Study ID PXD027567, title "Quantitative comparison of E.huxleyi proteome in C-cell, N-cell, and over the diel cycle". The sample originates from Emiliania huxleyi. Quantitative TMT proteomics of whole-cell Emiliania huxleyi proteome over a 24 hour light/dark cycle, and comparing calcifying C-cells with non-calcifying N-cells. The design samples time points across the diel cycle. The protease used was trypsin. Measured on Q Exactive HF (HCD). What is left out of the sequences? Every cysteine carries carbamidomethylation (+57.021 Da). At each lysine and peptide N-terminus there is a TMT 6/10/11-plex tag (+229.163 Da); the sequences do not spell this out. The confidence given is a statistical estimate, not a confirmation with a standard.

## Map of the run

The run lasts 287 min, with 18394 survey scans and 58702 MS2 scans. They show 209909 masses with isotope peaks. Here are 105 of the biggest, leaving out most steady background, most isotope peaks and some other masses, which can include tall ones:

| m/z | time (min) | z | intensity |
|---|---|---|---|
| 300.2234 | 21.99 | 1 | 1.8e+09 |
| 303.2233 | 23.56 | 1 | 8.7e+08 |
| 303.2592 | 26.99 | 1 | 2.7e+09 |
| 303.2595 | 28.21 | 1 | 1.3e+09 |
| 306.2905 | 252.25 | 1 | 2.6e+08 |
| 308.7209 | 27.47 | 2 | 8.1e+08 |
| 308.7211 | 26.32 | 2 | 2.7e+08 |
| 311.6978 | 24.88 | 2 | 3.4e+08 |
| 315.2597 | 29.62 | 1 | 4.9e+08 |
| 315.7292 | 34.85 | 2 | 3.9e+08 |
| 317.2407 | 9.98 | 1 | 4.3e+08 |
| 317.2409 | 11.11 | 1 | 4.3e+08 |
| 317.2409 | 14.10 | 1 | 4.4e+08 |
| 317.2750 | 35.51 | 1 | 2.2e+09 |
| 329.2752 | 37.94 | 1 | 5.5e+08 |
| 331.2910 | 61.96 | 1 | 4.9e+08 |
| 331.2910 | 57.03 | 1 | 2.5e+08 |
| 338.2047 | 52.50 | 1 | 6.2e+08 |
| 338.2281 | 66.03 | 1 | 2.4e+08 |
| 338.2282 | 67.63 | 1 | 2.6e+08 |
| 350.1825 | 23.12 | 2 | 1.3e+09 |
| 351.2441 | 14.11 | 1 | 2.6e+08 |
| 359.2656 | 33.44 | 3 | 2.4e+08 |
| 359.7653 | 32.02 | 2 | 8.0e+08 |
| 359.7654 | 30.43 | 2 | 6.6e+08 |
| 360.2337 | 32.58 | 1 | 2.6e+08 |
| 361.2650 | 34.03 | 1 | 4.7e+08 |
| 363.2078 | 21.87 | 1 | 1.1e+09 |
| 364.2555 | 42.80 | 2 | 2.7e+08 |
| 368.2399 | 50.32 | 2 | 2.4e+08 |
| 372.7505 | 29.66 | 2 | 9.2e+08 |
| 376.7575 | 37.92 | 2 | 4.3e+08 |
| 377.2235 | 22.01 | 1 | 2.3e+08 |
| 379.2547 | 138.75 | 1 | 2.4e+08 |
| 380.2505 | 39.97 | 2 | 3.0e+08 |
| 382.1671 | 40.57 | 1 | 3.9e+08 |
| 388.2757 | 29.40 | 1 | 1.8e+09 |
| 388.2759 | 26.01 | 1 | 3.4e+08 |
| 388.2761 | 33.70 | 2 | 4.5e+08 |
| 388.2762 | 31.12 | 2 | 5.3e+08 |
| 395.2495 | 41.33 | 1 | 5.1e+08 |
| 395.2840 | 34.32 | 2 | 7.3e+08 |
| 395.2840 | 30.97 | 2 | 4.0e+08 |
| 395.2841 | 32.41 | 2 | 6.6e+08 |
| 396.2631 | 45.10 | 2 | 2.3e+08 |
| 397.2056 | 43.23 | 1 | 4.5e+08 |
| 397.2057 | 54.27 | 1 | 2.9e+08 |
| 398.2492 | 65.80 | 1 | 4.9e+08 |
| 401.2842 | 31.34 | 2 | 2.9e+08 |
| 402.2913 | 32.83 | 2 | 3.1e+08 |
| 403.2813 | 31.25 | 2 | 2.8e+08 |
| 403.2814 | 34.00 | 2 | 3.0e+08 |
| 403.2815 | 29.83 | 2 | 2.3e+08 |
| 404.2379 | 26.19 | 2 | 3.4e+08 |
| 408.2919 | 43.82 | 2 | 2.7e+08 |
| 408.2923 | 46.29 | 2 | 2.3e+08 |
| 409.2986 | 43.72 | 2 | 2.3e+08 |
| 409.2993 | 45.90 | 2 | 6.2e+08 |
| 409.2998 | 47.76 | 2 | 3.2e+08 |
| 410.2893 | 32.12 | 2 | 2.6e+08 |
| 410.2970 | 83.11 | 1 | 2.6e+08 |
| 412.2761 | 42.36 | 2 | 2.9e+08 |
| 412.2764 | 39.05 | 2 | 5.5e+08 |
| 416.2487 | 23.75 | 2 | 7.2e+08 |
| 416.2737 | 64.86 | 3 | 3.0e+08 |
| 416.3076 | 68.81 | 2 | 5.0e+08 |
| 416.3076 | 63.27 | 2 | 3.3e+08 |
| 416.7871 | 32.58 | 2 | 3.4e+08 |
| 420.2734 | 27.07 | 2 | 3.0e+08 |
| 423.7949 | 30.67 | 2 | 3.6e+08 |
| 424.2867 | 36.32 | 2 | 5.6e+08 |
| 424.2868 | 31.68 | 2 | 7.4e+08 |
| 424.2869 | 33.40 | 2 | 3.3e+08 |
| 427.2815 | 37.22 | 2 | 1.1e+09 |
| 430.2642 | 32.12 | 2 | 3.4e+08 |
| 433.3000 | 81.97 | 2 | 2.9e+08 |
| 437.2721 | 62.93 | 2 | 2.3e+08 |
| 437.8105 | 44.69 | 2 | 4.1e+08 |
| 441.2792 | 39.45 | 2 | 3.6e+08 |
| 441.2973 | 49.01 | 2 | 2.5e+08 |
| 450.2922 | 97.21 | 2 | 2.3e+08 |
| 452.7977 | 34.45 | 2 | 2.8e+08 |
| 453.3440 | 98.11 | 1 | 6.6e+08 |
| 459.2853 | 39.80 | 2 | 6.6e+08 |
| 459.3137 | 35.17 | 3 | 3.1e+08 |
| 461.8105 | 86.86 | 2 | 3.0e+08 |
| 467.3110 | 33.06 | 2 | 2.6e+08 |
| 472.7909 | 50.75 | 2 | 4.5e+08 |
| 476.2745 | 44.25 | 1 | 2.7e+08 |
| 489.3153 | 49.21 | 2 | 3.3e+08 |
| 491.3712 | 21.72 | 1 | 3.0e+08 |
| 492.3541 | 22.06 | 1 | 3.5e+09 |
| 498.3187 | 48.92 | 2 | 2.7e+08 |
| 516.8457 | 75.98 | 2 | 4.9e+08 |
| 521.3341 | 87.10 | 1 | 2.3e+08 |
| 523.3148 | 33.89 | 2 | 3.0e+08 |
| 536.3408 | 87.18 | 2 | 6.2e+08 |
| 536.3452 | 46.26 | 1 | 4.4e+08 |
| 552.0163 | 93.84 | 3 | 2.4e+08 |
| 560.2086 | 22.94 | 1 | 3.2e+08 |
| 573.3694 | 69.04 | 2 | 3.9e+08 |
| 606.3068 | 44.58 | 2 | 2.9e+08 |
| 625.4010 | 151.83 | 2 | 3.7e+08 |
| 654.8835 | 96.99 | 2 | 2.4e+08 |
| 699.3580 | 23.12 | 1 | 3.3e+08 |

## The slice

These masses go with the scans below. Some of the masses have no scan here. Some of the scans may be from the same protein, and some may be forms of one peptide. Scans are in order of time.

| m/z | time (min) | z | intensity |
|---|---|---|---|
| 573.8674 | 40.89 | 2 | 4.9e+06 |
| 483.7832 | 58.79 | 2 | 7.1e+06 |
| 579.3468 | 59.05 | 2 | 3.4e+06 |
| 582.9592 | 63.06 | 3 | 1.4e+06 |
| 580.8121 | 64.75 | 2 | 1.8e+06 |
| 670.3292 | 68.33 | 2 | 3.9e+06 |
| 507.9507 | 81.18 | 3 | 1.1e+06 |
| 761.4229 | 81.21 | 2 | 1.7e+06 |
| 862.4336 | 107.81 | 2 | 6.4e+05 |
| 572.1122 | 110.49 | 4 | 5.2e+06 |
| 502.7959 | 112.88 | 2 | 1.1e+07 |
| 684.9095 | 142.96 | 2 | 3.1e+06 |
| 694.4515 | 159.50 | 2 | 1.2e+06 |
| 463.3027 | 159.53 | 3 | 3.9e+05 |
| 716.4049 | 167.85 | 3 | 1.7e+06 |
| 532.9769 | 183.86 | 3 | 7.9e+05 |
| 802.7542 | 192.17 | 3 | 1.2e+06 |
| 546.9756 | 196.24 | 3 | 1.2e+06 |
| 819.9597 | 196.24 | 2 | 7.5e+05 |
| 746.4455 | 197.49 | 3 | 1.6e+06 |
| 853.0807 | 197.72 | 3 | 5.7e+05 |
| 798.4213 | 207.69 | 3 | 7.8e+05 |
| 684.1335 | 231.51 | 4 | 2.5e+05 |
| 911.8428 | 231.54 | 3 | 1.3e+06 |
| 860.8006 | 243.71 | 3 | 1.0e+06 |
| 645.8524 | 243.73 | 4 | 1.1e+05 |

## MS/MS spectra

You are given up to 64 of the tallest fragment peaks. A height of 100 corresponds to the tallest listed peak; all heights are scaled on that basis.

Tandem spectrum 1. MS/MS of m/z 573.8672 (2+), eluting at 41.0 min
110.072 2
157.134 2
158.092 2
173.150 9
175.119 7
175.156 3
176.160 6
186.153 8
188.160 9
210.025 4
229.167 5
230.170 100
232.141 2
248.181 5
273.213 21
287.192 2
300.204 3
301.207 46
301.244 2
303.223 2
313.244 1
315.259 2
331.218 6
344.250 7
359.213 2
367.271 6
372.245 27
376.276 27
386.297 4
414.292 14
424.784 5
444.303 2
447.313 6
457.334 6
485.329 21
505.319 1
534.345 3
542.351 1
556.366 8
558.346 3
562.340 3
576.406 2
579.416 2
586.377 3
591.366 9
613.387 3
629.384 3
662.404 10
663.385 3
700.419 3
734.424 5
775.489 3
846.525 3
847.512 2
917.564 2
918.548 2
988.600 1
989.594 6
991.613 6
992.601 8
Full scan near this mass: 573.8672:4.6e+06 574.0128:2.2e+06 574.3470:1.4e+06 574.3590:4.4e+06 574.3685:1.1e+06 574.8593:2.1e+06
Ions assigned:
- 376.276: y1+
- 447.313: y2+
- 534.345: y3+
- 591.366: y4+
- 662.404: y5+
- 775.489: y6+
- 846.525: y7+
- 301.207: b1+
- 372.245: b2+
- 485.329: b3+
- 556.366: b4+
- 613.387: b5+
- 700.419: b6+
- 273.213: a1+
- 344.250: a2+
- 457.334: a3+
- 230.170: whole tag
Proposed peptide: AALAGSAK (very strong)
Source protein: leucine--tRNA ligase (EMIHUDRAFT_462265, R1FGC6)

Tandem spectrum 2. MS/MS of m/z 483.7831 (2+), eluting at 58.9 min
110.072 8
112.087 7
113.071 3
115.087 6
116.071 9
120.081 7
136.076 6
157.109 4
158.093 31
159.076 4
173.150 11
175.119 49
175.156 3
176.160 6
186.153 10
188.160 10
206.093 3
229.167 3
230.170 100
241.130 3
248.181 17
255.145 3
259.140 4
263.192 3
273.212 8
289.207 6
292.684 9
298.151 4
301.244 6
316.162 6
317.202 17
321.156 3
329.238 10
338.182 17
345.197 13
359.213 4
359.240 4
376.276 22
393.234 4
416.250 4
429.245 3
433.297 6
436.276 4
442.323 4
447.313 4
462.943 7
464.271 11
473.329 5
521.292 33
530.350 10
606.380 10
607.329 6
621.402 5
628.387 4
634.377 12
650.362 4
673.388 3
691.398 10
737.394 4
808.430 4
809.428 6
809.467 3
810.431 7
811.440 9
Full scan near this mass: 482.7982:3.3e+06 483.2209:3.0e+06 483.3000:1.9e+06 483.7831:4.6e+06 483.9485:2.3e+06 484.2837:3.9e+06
Ions assigned:
- 175.119: y1+
- 650.362: y6+
- 317.202: b1+
- 464.271: b2+
- 521.292: b3+
- 634.377: b4+
- 691.398: b5+
- 157.109: y1-H2O+
- 158.093: y1-NH3+
- 259.140: y2-NH3+
- 316.162: y3-NH3+
- 429.245: y4-NH3+
- 673.388: b5-H2O+
- 289.207: a1+
- 436.276: a2+
- 606.380: a4+
- 112.087: R-NH3 immonium
- 120.081: F immonium
- 230.170: whole tag
Proposed peptide: SFGLGTR (very strong)
Source protein: leucine--tRNA ligase (EMIHUDRAFT_462265, R1FGC6)

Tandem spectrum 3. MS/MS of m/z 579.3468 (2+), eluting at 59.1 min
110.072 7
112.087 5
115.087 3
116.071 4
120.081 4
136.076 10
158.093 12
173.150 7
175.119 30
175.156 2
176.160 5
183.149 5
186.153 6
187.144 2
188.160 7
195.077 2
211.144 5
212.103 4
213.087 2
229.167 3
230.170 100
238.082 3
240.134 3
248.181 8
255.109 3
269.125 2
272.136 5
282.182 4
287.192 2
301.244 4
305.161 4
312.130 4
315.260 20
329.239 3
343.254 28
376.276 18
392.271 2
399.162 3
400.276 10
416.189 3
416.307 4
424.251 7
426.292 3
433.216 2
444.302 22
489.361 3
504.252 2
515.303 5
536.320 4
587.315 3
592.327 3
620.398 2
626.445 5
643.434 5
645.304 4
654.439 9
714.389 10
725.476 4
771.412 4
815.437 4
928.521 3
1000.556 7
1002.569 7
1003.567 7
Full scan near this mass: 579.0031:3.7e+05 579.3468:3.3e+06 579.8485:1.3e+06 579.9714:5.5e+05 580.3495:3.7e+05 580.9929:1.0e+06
Ions assigned:
- 175.119: y1+
- 433.216: y4+
- 504.252: y5+
- 714.389: y7+
- 815.437: y8+
- 343.254: b1+
- 444.302: b2+
- 654.439: b4+
- 725.476: b5+
- 158.093: y1-NH3+
- 272.136: y2-NH3+
- 416.189: y4-NH3+
- 426.292: b2-H2O+
- 315.260: a1+
- 416.307: a2+
- 626.445: a4+
- 282.182: int(PLA)
- 112.087: R-NH3 immonium
- 230.170: whole tag
Proposed peptide: LTPLASGNR (very strong)
Source protein: Uncharacterized protein (EMIHUDRAFT_444122, R1CLD5)

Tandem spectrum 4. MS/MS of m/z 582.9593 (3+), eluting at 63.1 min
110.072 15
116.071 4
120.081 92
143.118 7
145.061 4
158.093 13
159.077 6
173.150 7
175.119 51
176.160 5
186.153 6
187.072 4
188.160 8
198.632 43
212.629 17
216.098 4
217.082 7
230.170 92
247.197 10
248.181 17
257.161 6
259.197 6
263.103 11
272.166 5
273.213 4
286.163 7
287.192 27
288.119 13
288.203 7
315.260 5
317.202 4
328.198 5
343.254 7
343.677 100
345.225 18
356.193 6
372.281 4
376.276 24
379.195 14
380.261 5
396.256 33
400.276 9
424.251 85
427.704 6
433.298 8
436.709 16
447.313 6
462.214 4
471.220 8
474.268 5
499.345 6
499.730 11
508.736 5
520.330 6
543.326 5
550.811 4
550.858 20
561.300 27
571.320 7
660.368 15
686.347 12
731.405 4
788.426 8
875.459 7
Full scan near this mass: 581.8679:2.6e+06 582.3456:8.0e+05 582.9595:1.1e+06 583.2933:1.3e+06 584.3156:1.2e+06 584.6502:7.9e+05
Ions assigned:
- 175.119: y1+
- 345.225: y3+
- 474.268: y4+
- 561.300: y5+
- 660.368: y6+
- 731.405: y7+
- 788.426: y8+
- 875.459: y9+
- 287.192: b1+
- 424.251: b2+
- 212.629: b2++
- 571.320: b3+
- 286.163: b3++
- 686.347: b4+
- 343.677: b4++
- 379.195: b5++
- 436.709: b6++
- 508.736: b8++
- 158.093: y1-NH3+
- 257.161: y2-NH3+
- 328.198: y3-NH3+
- 427.704: b6-H2O++
- 471.220: b7-H2O++
- 499.730: b8-H2O++
- 259.197: a1+
- 396.256: a2+
- 543.326: a3+
- 145.061: int(SG)
- 159.077: int(DA-CO)
- 187.072: int(DA)
- 216.098: int(SGA)
- 217.082: int(SE)
- 263.103: int(FD)
- 288.119: int(SEA)
- 110.072: H immonium
- 120.081: F immonium
- 230.170: whole tag
Proposed peptide: GHFDADSGAVSEAVR (very strong)
Source protein: leucine--tRNA ligase (EMIHUDRAFT_462265, R1FGC6)

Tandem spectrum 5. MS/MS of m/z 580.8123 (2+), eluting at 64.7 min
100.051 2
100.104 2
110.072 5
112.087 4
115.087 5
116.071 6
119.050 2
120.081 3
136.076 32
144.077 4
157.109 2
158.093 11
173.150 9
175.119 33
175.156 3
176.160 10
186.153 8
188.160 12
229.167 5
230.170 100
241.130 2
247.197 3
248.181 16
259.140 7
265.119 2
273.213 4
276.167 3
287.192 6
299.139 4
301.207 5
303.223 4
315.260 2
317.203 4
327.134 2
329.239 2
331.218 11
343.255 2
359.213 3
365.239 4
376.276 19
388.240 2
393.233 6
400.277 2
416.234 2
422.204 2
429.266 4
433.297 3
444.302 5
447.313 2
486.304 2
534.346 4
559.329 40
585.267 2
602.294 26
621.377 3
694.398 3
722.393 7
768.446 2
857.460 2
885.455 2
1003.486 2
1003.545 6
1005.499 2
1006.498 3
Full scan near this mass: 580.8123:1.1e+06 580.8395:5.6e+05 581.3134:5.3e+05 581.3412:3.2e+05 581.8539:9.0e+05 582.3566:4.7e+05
Ions assigned:
- 175.119: y1+
- 276.167: y2+
- 602.294: y4+
- 331.218: b1+
- 444.302: b2+
- 559.329: b3+
- 722.393: b4+
- 885.455: b5+
- 157.109: y1-H2O+
- 158.093: y1-NH3+
- 259.140: y2-NH3+
- 422.204: y3-NH3+
- 585.267: y4-NH3+
- 303.223: a1+
- 694.398: a4+
- 857.460: a5+
- 112.087: R-NH3 immonium
- 136.076: Y immonium
- 230.170: whole tag
Proposed peptide: TLDYYTR (very strong)
Source protein: Uncharacterized protein (EMIHUDRAFT_444122, R1CLD5)

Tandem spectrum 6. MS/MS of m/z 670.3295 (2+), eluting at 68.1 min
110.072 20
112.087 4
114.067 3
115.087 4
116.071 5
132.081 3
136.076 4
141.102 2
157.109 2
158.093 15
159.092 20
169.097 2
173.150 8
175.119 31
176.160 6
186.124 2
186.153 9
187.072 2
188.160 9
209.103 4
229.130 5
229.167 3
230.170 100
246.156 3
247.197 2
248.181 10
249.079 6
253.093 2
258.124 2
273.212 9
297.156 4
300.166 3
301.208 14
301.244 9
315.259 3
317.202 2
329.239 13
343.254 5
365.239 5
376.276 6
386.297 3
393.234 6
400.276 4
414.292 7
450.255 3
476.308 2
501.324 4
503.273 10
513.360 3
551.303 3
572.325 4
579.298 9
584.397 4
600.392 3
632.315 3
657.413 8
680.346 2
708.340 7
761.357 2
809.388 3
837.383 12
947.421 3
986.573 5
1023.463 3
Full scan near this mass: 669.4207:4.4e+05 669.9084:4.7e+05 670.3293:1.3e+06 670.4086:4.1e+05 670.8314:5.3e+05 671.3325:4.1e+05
Ions assigned:
- 175.119: y1+
- 246.156: y2+
- 503.273: y4+
- 632.315: y5+
- 761.357: y6+
- 947.421: y8+
- 393.234: b1+
- 450.255: b2+
- 579.298: b3+
- 708.340: b4+
- 837.383: b5+
- 1023.463: b6+
- 157.109: y1-H2O+
- 158.093: y1-NH3+
- 229.130: y2-NH3+
- 300.166: y3-NH3+
- 365.239: a1+
- 551.303: a3+
- 680.346: a4+
- 809.388: a5+
- 112.087: R-NH3 immonium
- 136.076: Y immonium
- 159.092: W immonium
- 230.170: whole tag
Proposed peptide: YGEEEWAAR (very strong)
Source protein: leucine--tRNA ligase (EMIHUDRAFT_462265, R1FGC6)

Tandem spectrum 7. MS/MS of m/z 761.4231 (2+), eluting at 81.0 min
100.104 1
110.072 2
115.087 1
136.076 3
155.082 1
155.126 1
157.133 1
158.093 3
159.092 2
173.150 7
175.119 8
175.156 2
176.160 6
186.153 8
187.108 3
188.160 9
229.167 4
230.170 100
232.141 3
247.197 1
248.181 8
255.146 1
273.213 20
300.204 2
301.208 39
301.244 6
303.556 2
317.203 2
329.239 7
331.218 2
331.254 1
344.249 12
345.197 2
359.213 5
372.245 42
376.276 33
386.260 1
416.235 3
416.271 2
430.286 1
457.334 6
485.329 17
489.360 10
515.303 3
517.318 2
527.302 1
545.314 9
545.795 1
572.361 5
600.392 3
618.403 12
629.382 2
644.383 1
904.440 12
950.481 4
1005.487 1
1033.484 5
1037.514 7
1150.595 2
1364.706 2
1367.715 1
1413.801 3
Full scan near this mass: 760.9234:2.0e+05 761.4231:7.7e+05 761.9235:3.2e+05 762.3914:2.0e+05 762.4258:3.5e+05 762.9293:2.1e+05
Ions assigned:
- 376.276: y1+
- 489.360: y2+
- 618.403: y3+
- 950.481: y6+
- 1037.514: y7+
- 1150.595: y8+
- 301.208: b1+
- 372.245: b2+
- 485.329: b3+
- 572.361: b4+
- 629.382: b5+
- 904.440: b7+
- 1033.484: b8+
- 600.392: y3-H2O+
- 273.213: a1+
- 344.249: a2+
- 457.334: a3+
- 1005.487: a8+
- 230.170: whole tag
Proposed peptide: AAISGCDEIK (very strong)
Source protein: leucine--tRNA ligase (EMIHUDRAFT_462265, R1FGC6)

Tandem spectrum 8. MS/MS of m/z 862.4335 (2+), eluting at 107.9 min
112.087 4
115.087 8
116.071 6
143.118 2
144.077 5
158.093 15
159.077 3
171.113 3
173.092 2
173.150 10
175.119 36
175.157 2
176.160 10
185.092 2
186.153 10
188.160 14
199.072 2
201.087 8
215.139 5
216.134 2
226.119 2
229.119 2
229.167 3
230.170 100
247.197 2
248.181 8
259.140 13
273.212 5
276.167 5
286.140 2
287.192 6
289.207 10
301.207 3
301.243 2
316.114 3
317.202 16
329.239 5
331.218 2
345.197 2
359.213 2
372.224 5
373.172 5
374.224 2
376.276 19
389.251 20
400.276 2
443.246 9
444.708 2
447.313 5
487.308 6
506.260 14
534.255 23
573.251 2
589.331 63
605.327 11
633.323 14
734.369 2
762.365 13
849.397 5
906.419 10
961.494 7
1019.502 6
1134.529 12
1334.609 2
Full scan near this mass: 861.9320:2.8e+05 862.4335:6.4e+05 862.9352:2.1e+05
Ions assigned:
- 175.119: y1+
- 276.167: y2+
- 389.251: y3+
- 589.331: y5+
- 961.494: y9+
- 317.202: b1+
- 374.224: b2+
- 534.255: b3+
- 633.323: b4+
- 762.365: b5+
- 849.397: b6+
- 906.419: b7+
- 1019.502: b8+
- 1134.529: b9+
- 1334.609: b11+
- 158.093: y1-NH3+
- 259.140: y2-NH3+
- 372.224: y3-NH3+
- 289.207: a1+
- 506.260: a3+
- 605.327: a4+
- 734.369: a5+
- 143.118: int(GL-CO)
- 171.113: int(GL)
- 173.092: int(AE-CO)
- 201.087: int(AE)
- 215.139: int(LT)
- 229.119: int(VE)
- 286.140: int(GLD)
- 316.114: int(DAE)
- 373.172: int(VESG)
- 112.087: R-NH3 immonium
- 230.170: whole tag
Proposed peptide: SGCVESGLDAELTR via the M+1 peak (very strong)
Source protein: leucine--tRNA ligase (EMIHUDRAFT_462265, R1FGC6)

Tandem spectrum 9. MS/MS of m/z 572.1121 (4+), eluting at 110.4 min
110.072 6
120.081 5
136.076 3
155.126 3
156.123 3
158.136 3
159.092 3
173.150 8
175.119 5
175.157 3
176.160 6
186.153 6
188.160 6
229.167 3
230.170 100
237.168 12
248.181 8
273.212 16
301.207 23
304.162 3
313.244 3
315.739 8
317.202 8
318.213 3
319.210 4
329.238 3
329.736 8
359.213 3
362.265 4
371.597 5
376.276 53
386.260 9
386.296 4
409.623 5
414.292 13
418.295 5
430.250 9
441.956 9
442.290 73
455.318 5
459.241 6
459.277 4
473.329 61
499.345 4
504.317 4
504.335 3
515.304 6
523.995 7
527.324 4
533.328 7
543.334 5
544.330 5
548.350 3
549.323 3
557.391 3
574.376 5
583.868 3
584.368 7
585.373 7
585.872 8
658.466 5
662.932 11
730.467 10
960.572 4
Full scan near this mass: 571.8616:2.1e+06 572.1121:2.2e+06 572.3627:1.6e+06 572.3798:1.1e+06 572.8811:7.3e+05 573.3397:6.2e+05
Ions assigned:
- 376.276: y1+
- 473.329: y2+
- 237.168: y2++
- 574.376: y3+
- 960.572: y6+
- 301.207: b1+
- 658.466: b2+
- 329.736: b2++
- 371.597: b4+++
- 662.932: b6++
- 442.290: b6+++
- 504.317: b7+++
- 533.328: b8+++
- 455.318: y2-H2O+
- 273.212: a1+
- 159.092: W immonium
- 230.170: whole tag
Proposed peptide: AKPKPDWSLTPK via the M+1 peak (very strong)
Source protein: START domain-containing protein (EHUX00137_LOCUS14714, A0A7S3WAH9)

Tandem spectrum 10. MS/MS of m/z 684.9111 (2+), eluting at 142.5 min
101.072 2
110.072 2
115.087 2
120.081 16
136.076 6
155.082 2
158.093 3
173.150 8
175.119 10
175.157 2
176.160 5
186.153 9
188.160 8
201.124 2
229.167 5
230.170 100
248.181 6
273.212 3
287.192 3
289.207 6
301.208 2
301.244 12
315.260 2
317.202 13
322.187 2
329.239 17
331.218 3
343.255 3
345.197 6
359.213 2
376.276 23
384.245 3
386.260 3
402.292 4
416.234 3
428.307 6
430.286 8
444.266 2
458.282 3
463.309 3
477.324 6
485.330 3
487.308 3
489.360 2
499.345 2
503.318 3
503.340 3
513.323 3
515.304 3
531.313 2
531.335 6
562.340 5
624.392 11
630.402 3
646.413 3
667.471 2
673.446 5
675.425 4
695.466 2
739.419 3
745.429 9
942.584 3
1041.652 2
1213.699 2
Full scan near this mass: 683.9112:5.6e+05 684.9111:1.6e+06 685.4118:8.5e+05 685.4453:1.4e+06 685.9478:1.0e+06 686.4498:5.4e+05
Ions assigned:
- 376.276: y1+
- 477.324: y2+
- 624.392: y3+
- 739.419: y4+
- 317.202: b1+
- 430.286: b2+
- 531.335: b3+
- 630.402: b4+
- 745.429: b5+
- 513.323: b3-H2O+
- 289.207: a1+
- 402.292: a2+
- 503.340: a3+
- 120.081: F immonium
- 230.170: whole tag
Proposed peptide: SLTVDFTK (very strong)
Source protein: Histone deacetylase complex subunit SAP30 Sin3 binding domain-containing protein (EMIHUDRAFT_456611, R1F4W5)

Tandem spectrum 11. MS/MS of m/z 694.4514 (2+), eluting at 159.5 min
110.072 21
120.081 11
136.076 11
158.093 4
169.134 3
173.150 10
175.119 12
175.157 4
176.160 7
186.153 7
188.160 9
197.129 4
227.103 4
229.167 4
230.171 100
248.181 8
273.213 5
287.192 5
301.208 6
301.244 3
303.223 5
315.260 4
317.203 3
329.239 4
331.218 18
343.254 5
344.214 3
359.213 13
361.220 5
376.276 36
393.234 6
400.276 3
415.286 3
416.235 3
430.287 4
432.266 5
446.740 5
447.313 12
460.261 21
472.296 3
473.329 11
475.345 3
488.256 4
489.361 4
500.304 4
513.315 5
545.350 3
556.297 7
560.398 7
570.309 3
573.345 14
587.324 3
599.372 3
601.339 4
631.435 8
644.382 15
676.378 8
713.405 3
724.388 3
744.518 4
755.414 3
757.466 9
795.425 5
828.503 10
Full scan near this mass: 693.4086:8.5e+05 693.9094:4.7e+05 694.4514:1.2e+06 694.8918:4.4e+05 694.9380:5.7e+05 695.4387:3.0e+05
Ions assigned:
- 376.276: y1+
- 447.313: y2+
- 560.398: y3+
- 631.435: y4+
- 744.518: y5+
- 331.218: b1+
- 460.261: b2+
- 573.345: b3+
- 644.382: b4+
- 757.466: b5+
- 828.503: b6+
- 430.287: y2-NH3+
- 303.223: a1+
- 432.266: a2+
- 545.350: a3+
- 230.171: whole tag
Proposed peptide: TELALAIAK (very strong)
Source protein: Histone deacetylase complex subunit SAP30 Sin3 binding domain-containing protein (EMIHUDRAFT_456611, R1F4W5)

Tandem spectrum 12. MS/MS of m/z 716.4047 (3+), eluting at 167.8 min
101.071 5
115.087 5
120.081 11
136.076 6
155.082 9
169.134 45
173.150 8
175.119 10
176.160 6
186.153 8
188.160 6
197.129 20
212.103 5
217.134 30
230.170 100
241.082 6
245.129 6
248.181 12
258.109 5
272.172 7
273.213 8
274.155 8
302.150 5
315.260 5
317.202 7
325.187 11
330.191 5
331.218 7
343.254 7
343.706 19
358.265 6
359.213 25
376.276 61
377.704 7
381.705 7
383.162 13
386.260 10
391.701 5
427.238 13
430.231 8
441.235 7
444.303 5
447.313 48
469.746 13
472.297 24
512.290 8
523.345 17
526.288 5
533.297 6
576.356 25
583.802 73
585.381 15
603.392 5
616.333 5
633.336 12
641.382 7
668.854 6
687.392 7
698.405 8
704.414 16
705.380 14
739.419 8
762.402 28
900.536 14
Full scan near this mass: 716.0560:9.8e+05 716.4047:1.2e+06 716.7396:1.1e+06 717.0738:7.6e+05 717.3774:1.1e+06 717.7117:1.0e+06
Ions assigned:
- 376.276: y1+
- 447.313: y2+
- 576.356: y3+
- 704.414: y4+
- 900.536: y6+
- 386.260: b2+
- 533.297: b3+
- 705.380: b5+
- 762.402: b6+
- 687.392: y4-NH3+
- 343.706: y4-H2O++
- 616.333: b4-H2O+
- 641.382: b5-CH4SO+
- 698.405: b6-CH4SO+
- 358.265: a2+
- 302.150: int(GPF)
- 325.187: int(PVQ)
- 101.071: Q immonium
- 120.081: F immonium
- 230.170: whole tag
Proposed peptide: GVM(+15.99)TAGPFAGLPVQEAK (very strong)
Source protein: leucine--tRNA ligase (EMIHUDRAFT_462265, R1FGC6)

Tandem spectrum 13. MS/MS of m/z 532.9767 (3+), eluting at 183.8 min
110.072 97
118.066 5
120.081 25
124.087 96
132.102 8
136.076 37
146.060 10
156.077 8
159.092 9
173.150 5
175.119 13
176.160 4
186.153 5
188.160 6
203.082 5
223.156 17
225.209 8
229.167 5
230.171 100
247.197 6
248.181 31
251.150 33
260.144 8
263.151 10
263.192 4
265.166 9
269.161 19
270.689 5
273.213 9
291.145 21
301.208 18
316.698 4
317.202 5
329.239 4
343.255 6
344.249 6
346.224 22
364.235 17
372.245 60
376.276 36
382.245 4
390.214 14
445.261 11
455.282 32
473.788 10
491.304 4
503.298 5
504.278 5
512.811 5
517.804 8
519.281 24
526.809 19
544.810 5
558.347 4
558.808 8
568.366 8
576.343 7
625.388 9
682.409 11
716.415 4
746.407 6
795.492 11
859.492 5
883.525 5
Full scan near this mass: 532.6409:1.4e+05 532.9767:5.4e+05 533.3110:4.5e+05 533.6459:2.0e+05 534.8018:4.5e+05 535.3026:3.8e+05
Ions assigned:
- 175.119: y1+
- 504.278: y4+
- 519.281: y9++
- 317.202: b1+
- 445.261: b3+
- 558.347: b4+
- 716.415: b6+
- 136.076: Y immonium
- 230.171: whole tag
Proposed peptide: SAGLTGIVYSLER via the M+2 peak (very weak)
Source protein: Uncharacterized protein (EMIHUDRAFT_444122, R1CLD5), if the peptide is right

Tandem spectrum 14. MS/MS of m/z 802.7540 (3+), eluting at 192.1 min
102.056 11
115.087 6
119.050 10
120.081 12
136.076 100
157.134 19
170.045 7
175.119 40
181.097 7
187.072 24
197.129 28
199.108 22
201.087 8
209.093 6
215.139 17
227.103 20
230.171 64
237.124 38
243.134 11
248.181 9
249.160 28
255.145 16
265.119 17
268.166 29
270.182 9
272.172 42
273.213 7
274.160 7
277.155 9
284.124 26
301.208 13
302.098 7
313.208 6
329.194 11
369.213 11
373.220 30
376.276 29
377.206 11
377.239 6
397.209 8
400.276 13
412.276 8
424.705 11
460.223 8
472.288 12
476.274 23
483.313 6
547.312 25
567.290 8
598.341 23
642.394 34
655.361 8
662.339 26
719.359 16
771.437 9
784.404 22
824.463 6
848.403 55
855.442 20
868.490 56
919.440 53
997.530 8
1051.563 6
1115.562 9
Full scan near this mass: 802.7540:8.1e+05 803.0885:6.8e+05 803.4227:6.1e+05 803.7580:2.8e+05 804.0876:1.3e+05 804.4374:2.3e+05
Ions assigned:
- 175.119: y1+
- 272.172: y2+
- 373.220: y3+
- 472.288: y4+
- 642.394: y6+
- 771.437: y7+
- 868.490: y8+
- 997.530: y9+
- 377.206: b1+
- 476.274: b2+
- 547.312: b3+
- 662.339: b4+
- 719.359: b5+
- 848.403: b6+
- 919.440: b7+
- 255.145: y2-NH3+
- 412.276: b2-CH4SO+
- 483.313: b3-CH4SO+
- 598.341: b4-CH4SO+
- 655.361: b5-CH4SO+
- 784.404: b6-CH4SO+
- 855.442: b7-CH4SO+
- 1115.562: b9-H2O+
- 181.097: int(TP-H2O)
- 187.072: int(AD)
- 197.129: int(IT-H2O)
- 199.108: int(TP)
- 201.087: int(EA)
- 209.093: int(EP-H2O)
- 215.139: int(IT)
- 227.103: int(EP)
- 237.124: int(TY-CO)
- 243.134: int(LE)
- 249.160: int(YL-CO)
- 265.119: int(TY)
- 270.182: int(GLV)
- 277.155: int(YL)
- 284.124: int(PEG)
- 302.098: int(DGE)
- 397.209: int(PEGL)
- 102.056: E immonium
- 136.076: Y immonium
- 230.171: whole tag
Proposed peptide: M(+15.99)VADGEAITYLEPEGLVTPR (very strong)
Source protein: leucine--tRNA ligase (EMIHUDRAFT_462265, R1FGC6)

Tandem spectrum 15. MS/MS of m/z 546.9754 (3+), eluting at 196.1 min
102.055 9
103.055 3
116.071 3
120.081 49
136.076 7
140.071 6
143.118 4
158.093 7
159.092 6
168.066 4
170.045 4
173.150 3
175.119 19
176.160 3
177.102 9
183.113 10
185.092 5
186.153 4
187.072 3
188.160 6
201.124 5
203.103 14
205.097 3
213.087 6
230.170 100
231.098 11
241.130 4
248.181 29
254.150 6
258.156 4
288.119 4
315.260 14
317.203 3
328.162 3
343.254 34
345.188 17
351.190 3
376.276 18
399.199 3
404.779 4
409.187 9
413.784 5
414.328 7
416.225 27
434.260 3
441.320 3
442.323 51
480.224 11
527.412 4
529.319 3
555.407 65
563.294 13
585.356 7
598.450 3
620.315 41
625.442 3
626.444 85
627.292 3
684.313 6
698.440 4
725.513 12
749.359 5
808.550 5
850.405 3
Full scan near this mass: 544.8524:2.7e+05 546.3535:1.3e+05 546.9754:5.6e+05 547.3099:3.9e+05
Ions assigned:
- 175.119: y1+
- 409.187: y3+
- 205.097: y3++
- 480.224: y4+
- 627.292: y5+
- 684.313: y6+
- 343.254: b1+
- 442.323: b2+
- 555.407: b3+
- 626.444: b4+
- 725.513: b5+
- 158.093: y1-NH3+
- 258.156: y2-CH4SO+
- 345.188: y3-CH4SO+
- 416.225: y4-CH4SO+
- 563.294: y5-CH4SO+
- 620.315: y6-CH4SO+
- 749.359: y7-CH4SO+
- 850.405: y8-CH4SO+
- 808.550: b6-H2O+
- 315.260: a1+
- 414.328: a2+
- 527.412: a3+
- 598.450: a4+
- 183.113: int(VT-H2O)
- 187.072: int(EG)
- 201.124: int(VT)
- 203.103: int(TE-CO)
- 213.087: int(TE-H2O)
- 231.098: int(TE)
- 288.119: int(TEG)
- 102.055: E immonium
- 120.081: F immonium
- 230.170: whole tag
Proposed peptide: LVLAVTEGFASM(+15.99)R (very strong)
Source protein: leucine--tRNA ligase (EMIHUDRAFT_462265, R1FGC6)

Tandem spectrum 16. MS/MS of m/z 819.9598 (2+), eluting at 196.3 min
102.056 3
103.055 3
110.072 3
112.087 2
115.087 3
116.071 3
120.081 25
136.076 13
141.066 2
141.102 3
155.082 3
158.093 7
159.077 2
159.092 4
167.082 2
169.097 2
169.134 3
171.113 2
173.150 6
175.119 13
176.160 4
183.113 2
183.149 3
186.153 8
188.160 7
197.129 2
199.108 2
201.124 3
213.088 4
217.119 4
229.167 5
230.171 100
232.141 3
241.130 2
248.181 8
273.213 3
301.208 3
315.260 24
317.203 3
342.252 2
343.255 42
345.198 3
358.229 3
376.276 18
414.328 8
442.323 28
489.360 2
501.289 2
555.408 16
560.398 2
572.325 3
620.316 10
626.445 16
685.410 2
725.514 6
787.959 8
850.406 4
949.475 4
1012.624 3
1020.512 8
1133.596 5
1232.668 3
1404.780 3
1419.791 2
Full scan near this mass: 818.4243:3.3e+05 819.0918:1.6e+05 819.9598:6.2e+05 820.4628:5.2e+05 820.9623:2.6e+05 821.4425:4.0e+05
The same neutral mass as scan 15, at another charge and at about the same time. The peaks in common include scan 15's b1+, b2+, b3+, b4+, b5+ and y1+.
Ions assigned:
- 175.119: y1+
- 343.255: b1+
- 442.323: b2+
- 555.408: b3+
- 626.445: b4+
- 725.514: b5+
- 1012.624: b8+
- 158.093: y1-NH3+
- 620.316: y6-CH4SO+
- 850.406: y8-CH4SO+
- 949.475: y9-CH4SO+
- 1020.512: y10-CH4SO+
- 1133.596: y11-CH4SO+
- 1232.668: y12-CH4SO+
- 315.260: a1+
- 414.328: a2+
- 787.959: p-CH4SO++
- 102.056: E immonium
- 112.087: R-NH3 immonium
- 120.081: F immonium
- 230.171: whole tag
Proposed peptide: LVLAVTEGFASM(+15.99)R (very strong)
Source protein: leucine--tRNA ligase (EMIHUDRAFT_462265, R1FGC6)

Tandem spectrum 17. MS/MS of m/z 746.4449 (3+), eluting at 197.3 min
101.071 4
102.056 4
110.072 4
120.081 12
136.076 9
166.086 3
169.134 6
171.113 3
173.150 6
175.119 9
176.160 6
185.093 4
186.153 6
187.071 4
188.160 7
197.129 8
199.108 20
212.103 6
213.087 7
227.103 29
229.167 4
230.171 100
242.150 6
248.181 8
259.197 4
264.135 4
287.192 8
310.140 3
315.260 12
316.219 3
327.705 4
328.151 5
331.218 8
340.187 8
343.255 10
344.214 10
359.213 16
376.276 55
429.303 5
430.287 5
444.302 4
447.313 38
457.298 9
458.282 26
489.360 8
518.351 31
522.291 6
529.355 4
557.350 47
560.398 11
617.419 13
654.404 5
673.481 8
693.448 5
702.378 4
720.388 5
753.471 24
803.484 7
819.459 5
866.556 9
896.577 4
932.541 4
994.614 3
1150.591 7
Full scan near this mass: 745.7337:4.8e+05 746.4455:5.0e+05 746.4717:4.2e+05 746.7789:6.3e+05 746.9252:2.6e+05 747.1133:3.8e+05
Ions assigned:
- 376.276: y1+
- 447.313: y2+
- 518.351: y3+
- 617.419: y4+
- 803.484: y6+
- 359.213: b1+
- 458.282: b2+
- 557.350: b3+
- 654.404: b4+
- 753.471: b5+
- 866.556: b6+
- 994.614: b7+
- 429.303: y2-H2O+
- 331.218: a1+
- 430.287: a2+
- 529.355: a3+
- 169.134: int(VP-CO)
- 171.113: int(LG)
- 187.071: int(GE)
- 197.129: int(VP)
- 199.108: int(TP)
- 227.103: int(PE)
- 242.150: int(LQ)
- 310.140: int(TPE-H2O)
- 328.151: int(TPE)
- 340.187: int(PEL)
- 101.071: Q immonium
- 102.056: E immonium
- 230.171: whole tag
Proposed peptide: EVVPVLQTPELGEVAAK (very strong)
Source protein: leucine--tRNA ligase (EMIHUDRAFT_462265, R1FGC6)

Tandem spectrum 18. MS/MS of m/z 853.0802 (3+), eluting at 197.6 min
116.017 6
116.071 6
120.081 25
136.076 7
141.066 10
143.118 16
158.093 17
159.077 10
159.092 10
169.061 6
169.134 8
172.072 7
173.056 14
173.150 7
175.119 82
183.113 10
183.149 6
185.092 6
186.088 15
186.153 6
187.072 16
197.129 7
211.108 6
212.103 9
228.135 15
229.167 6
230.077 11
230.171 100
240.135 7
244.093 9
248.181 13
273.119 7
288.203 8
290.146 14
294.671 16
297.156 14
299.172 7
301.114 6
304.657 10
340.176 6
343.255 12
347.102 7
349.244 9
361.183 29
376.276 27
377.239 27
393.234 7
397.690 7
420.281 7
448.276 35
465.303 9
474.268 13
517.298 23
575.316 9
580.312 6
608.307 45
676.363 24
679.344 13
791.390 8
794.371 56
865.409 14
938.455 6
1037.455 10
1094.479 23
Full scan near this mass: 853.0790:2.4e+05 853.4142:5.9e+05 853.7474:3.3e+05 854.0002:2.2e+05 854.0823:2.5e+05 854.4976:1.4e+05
Ions assigned:
- 175.119: y1+
- 290.146: y2+
- 361.183: y3+
- 474.268: y4+
- 575.316: y5+
- 676.363: y6+
- 791.390: y7+
- 938.455: y8+
- 377.239: b1+
- 448.276: b2+
- 608.307: b3+
- 679.344: b4+
- 794.371: b5+
- 865.409: b6+
- 1037.455: b8+
- 1094.479: b9+
- 158.093: y1-NH3+
- 273.119: y2-NH3+
- 349.244: a1+
- 420.281: a2+
- 580.312: a3+
- 159.077: int(AD-CO)
- 173.056: int(GD)
- 186.088: int(NA)
- 187.072: int(AD)
- 228.135: int(LN)
- 230.077: int(GDG)
- 244.093: int(DAG)
- 299.172: int(LNA)
- 301.114: int(AGDG)
- 347.102: int(CAD)
- 120.081: F immonium
- 230.171: whole tag
Proposed peptide: FACADAGDGILNANFDTTIADR (very strong)
Source protein: leucine--tRNA ligase (EMIHUDRAFT_462265, R1FGC6)

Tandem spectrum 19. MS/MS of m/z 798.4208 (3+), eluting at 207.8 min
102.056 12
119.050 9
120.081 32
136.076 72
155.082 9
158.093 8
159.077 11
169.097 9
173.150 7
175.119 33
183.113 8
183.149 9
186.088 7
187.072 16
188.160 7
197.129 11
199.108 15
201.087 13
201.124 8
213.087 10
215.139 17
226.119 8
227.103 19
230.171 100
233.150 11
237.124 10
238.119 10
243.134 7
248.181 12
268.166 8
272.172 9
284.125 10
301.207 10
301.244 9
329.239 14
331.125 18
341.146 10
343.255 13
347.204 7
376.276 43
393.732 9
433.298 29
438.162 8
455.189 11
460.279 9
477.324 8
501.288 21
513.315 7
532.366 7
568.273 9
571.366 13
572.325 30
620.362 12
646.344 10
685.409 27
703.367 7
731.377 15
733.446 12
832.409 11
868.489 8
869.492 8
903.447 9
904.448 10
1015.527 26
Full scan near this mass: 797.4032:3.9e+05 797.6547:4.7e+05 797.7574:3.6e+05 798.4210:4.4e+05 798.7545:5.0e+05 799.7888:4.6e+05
Ions assigned:
- 175.119: y1+
- 272.172: y2+
- 868.489: y8+
- 1015.527: y19++
- 460.279: b2+
- 646.344: b4+
- 703.367: b5+
- 832.409: b6+
- 903.447: b7+
- 158.093: y1-NH3+
- 284.125: int(PEG)
- 102.056: E immonium
- 136.076: Y immonium
- 230.171: whole tag
- 869.492: y8+ iso1
- 904.448: b7+ iso1
Proposed peptide: MVADGEAITYLEPEGLVTPR via the M+3 peak (moderate)
Source protein: leucine--tRNA ligase (EMIHUDRAFT_462265, R1FGC6), if the peptide is right

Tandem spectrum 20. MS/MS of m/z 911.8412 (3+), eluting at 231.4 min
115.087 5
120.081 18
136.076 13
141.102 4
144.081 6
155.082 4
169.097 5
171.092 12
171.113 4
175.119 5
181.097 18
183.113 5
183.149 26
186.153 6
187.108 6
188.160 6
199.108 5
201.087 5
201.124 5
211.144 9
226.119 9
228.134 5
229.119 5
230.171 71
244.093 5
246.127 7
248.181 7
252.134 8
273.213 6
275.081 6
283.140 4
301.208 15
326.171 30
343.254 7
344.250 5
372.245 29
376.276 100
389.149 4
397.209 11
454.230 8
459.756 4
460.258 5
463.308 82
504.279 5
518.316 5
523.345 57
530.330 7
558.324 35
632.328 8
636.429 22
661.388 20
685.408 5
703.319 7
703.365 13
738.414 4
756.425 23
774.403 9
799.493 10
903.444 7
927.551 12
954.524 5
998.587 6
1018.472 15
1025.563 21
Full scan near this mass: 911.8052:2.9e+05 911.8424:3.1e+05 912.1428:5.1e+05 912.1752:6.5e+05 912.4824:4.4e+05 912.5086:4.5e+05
Ions assigned:
- 376.276: y1+
- 523.345: y2+
- 636.429: y3+
- 799.493: y4+
- 927.551: y6+
- 998.587: y7+
- 301.208: b1+
- 372.245: b2+
- 558.324: b3+
- 756.425: b5+
- 954.524: b7+
- 1025.563: b8+
- 738.414: b5-H2O+
- 273.213: a1+
- 344.250: a2+
- 530.330: a3+
- 141.102: int(AP-CO)
- 169.097: int(AP)
- 171.113: int(PT-CO)
- 181.097: int(PT-H2O)
- 183.149: int(PI-CO)
- 187.108: int(VS)
- 199.108: int(PT)
- 201.124: int(ID-CO)
- 211.144: int(PI)
- 228.134: int(AGV)
- 229.119: int(ID)
- 244.093: int(DAG)
- 326.171: int(PID)
- 397.209: int(PTPT)
- 454.230: int(PIDAG)
- 120.081: F immonium
- 136.076: Y immonium
- 230.171: whole tag
Proposed peptide: AAWPTPTAPIDAGVSAAGAYLFK (very strong)
Source protein: leucine--tRNA ligase (EMIHUDRAFT_462265, R1FGC6)

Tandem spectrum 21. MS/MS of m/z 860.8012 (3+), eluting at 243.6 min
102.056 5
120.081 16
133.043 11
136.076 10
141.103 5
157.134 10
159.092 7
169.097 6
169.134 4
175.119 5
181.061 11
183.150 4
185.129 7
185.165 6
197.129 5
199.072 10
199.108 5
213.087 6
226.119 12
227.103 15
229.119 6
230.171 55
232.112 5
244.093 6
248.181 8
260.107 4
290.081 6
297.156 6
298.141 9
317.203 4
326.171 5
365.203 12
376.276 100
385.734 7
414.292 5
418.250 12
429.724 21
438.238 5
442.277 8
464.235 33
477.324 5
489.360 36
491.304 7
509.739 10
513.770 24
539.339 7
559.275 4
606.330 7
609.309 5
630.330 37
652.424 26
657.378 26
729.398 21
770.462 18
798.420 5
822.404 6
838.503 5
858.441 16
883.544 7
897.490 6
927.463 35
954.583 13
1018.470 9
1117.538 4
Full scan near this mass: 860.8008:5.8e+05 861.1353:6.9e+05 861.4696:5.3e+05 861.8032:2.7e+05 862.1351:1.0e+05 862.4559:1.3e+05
Ions assigned:
- 376.276: y1+
- 489.360: y2+
- 652.424: y3+
- 838.503: y4+
- 317.203: b1+
- 418.250: b2+
- 630.330: b4+
- 729.398: b5+
- 858.441: b6+
- 1018.470: b7+
- 1117.538: b8+
- 102.056: E immonium
- 133.043: C(cam) immonium
- 136.076: Y immonium
- 159.092: W immonium
- 230.171: whole tag
Proposed peptide: STPDVECVVALVDQWYLK (very strong)
Source protein: leucine--tRNA ligase (EMIHUDRAFT_462265, R1FGC6)

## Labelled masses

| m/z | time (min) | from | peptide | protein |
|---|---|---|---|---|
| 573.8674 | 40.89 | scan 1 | AALAGSAK | leucine--tRNA ligase (R1FGC6) |
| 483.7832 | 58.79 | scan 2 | SFGLGTR | leucine--tRNA ligase (R1FGC6) |
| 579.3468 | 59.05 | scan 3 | LTPLASGNR | Uncharacterized protein (R1CLD5) |
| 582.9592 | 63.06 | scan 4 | GHFDADSGAVSEAVR | leucine--tRNA ligase (R1FGC6) |
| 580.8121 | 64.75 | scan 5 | TLDYYTR | Uncharacterized protein (R1CLD5) |
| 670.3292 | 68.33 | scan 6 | YGEEEWAAR | leucine--tRNA ligase (R1FGC6) |
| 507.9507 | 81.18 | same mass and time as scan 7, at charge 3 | AAISGCDEIK | leucine--tRNA ligase (R1FGC6) |
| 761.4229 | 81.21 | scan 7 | AAISGCDEIK | leucine--tRNA ligase (R1FGC6) |
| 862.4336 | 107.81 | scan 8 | SGCVESGLDAELTR via the M+1 peak | leucine--tRNA ligase (R1FGC6) |
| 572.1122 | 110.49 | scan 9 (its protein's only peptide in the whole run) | AKPKPDWSLTPK via the M+1 peak | START domain-containing protein (A0A7S3WAH9) (rests on one peptide) |
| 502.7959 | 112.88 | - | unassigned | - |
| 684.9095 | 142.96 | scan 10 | SLTVDFTK | Histone deacetylase complex subunit SAP30 Sin3 binding domain-containing protein (R1F4W5) |
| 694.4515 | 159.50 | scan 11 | TELALAIAK | Histone deacetylase complex subunit SAP30 Sin3 binding domain-containing protein (R1F4W5) |
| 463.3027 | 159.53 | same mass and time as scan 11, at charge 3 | TELALAIAK | Histone deacetylase complex subunit SAP30 Sin3 binding domain-containing protein (R1F4W5) |
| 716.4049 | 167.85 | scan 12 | GVM(+15.99)TAGPFAGLPVQEAK | leucine--tRNA ligase (R1FGC6) |
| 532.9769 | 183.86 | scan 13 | SAGLTGIVYSLER via the M+2 peak (only a guess) | Uncharacterized protein (R1CLD5), if the peptide is right |
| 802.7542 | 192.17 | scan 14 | M(+15.99)VADGEAITYLEPEGLVTPR | leucine--tRNA ligase (R1FGC6) |
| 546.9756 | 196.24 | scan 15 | LVLAVTEGFASM(+15.99)R | leucine--tRNA ligase (R1FGC6) |
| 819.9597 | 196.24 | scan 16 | LVLAVTEGFASM(+15.99)R | leucine--tRNA ligase (R1FGC6) |
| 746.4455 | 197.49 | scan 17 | EVVPVLQTPELGEVAAK | leucine--tRNA ligase (R1FGC6) |
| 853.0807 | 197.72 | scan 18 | FACADAGDGILNANFDTTIADR | leucine--tRNA ligase (R1FGC6) |
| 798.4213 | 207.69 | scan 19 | MVADGEAITYLEPEGLVTPR via the M+3 peak (uncertain) | leucine--tRNA ligase (R1FGC6), if the peptide is right |
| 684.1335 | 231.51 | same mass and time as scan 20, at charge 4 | AAWPTPTAPIDAGVSAAGAYLFK | leucine--tRNA ligase (R1FGC6) |
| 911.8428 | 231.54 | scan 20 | AAWPTPTAPIDAGVSAAGAYLFK | leucine--tRNA ligase (R1FGC6) |
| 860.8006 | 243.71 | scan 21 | STPDVECVVALVDQWYLK | leucine--tRNA ligase (R1FGC6) |
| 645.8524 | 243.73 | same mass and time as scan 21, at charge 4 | STPDVECVVALVDQWYLK | leucine--tRNA ligase (R1FGC6) |

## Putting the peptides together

- Scans 1, 2, 4, 6, 7, 8, 12, 14, 15, 16, 17, 18, 20 and 21: 13 peptides of leucine--tRNA ligase (EMIHUDRAFT_462265, R1FGC6). These scans cover residues 542-558, 590-606, 613-659, 693-699, 882-903, 917-924, 949-961, 982-995, 1030-1052 and 1112-1136 of its 1206 residues. Scan 19 may belong here too.
- Scans 3 and 5: 2 peptides of Uncharacterized protein (EMIHUDRAFT_444122, R1CLD5). These scans cover residues 25-33 and 136-142 of its 211 residues. Scan 13 may belong here too.
- Scans 10 and 11: 2 peptides of Histone deacetylase complex subunit SAP30 Sin3 binding domain-containing protein (EMIHUDRAFT_456611, R1F4W5). These scans cover residues 233-240 and 264-272 of its 308 residues.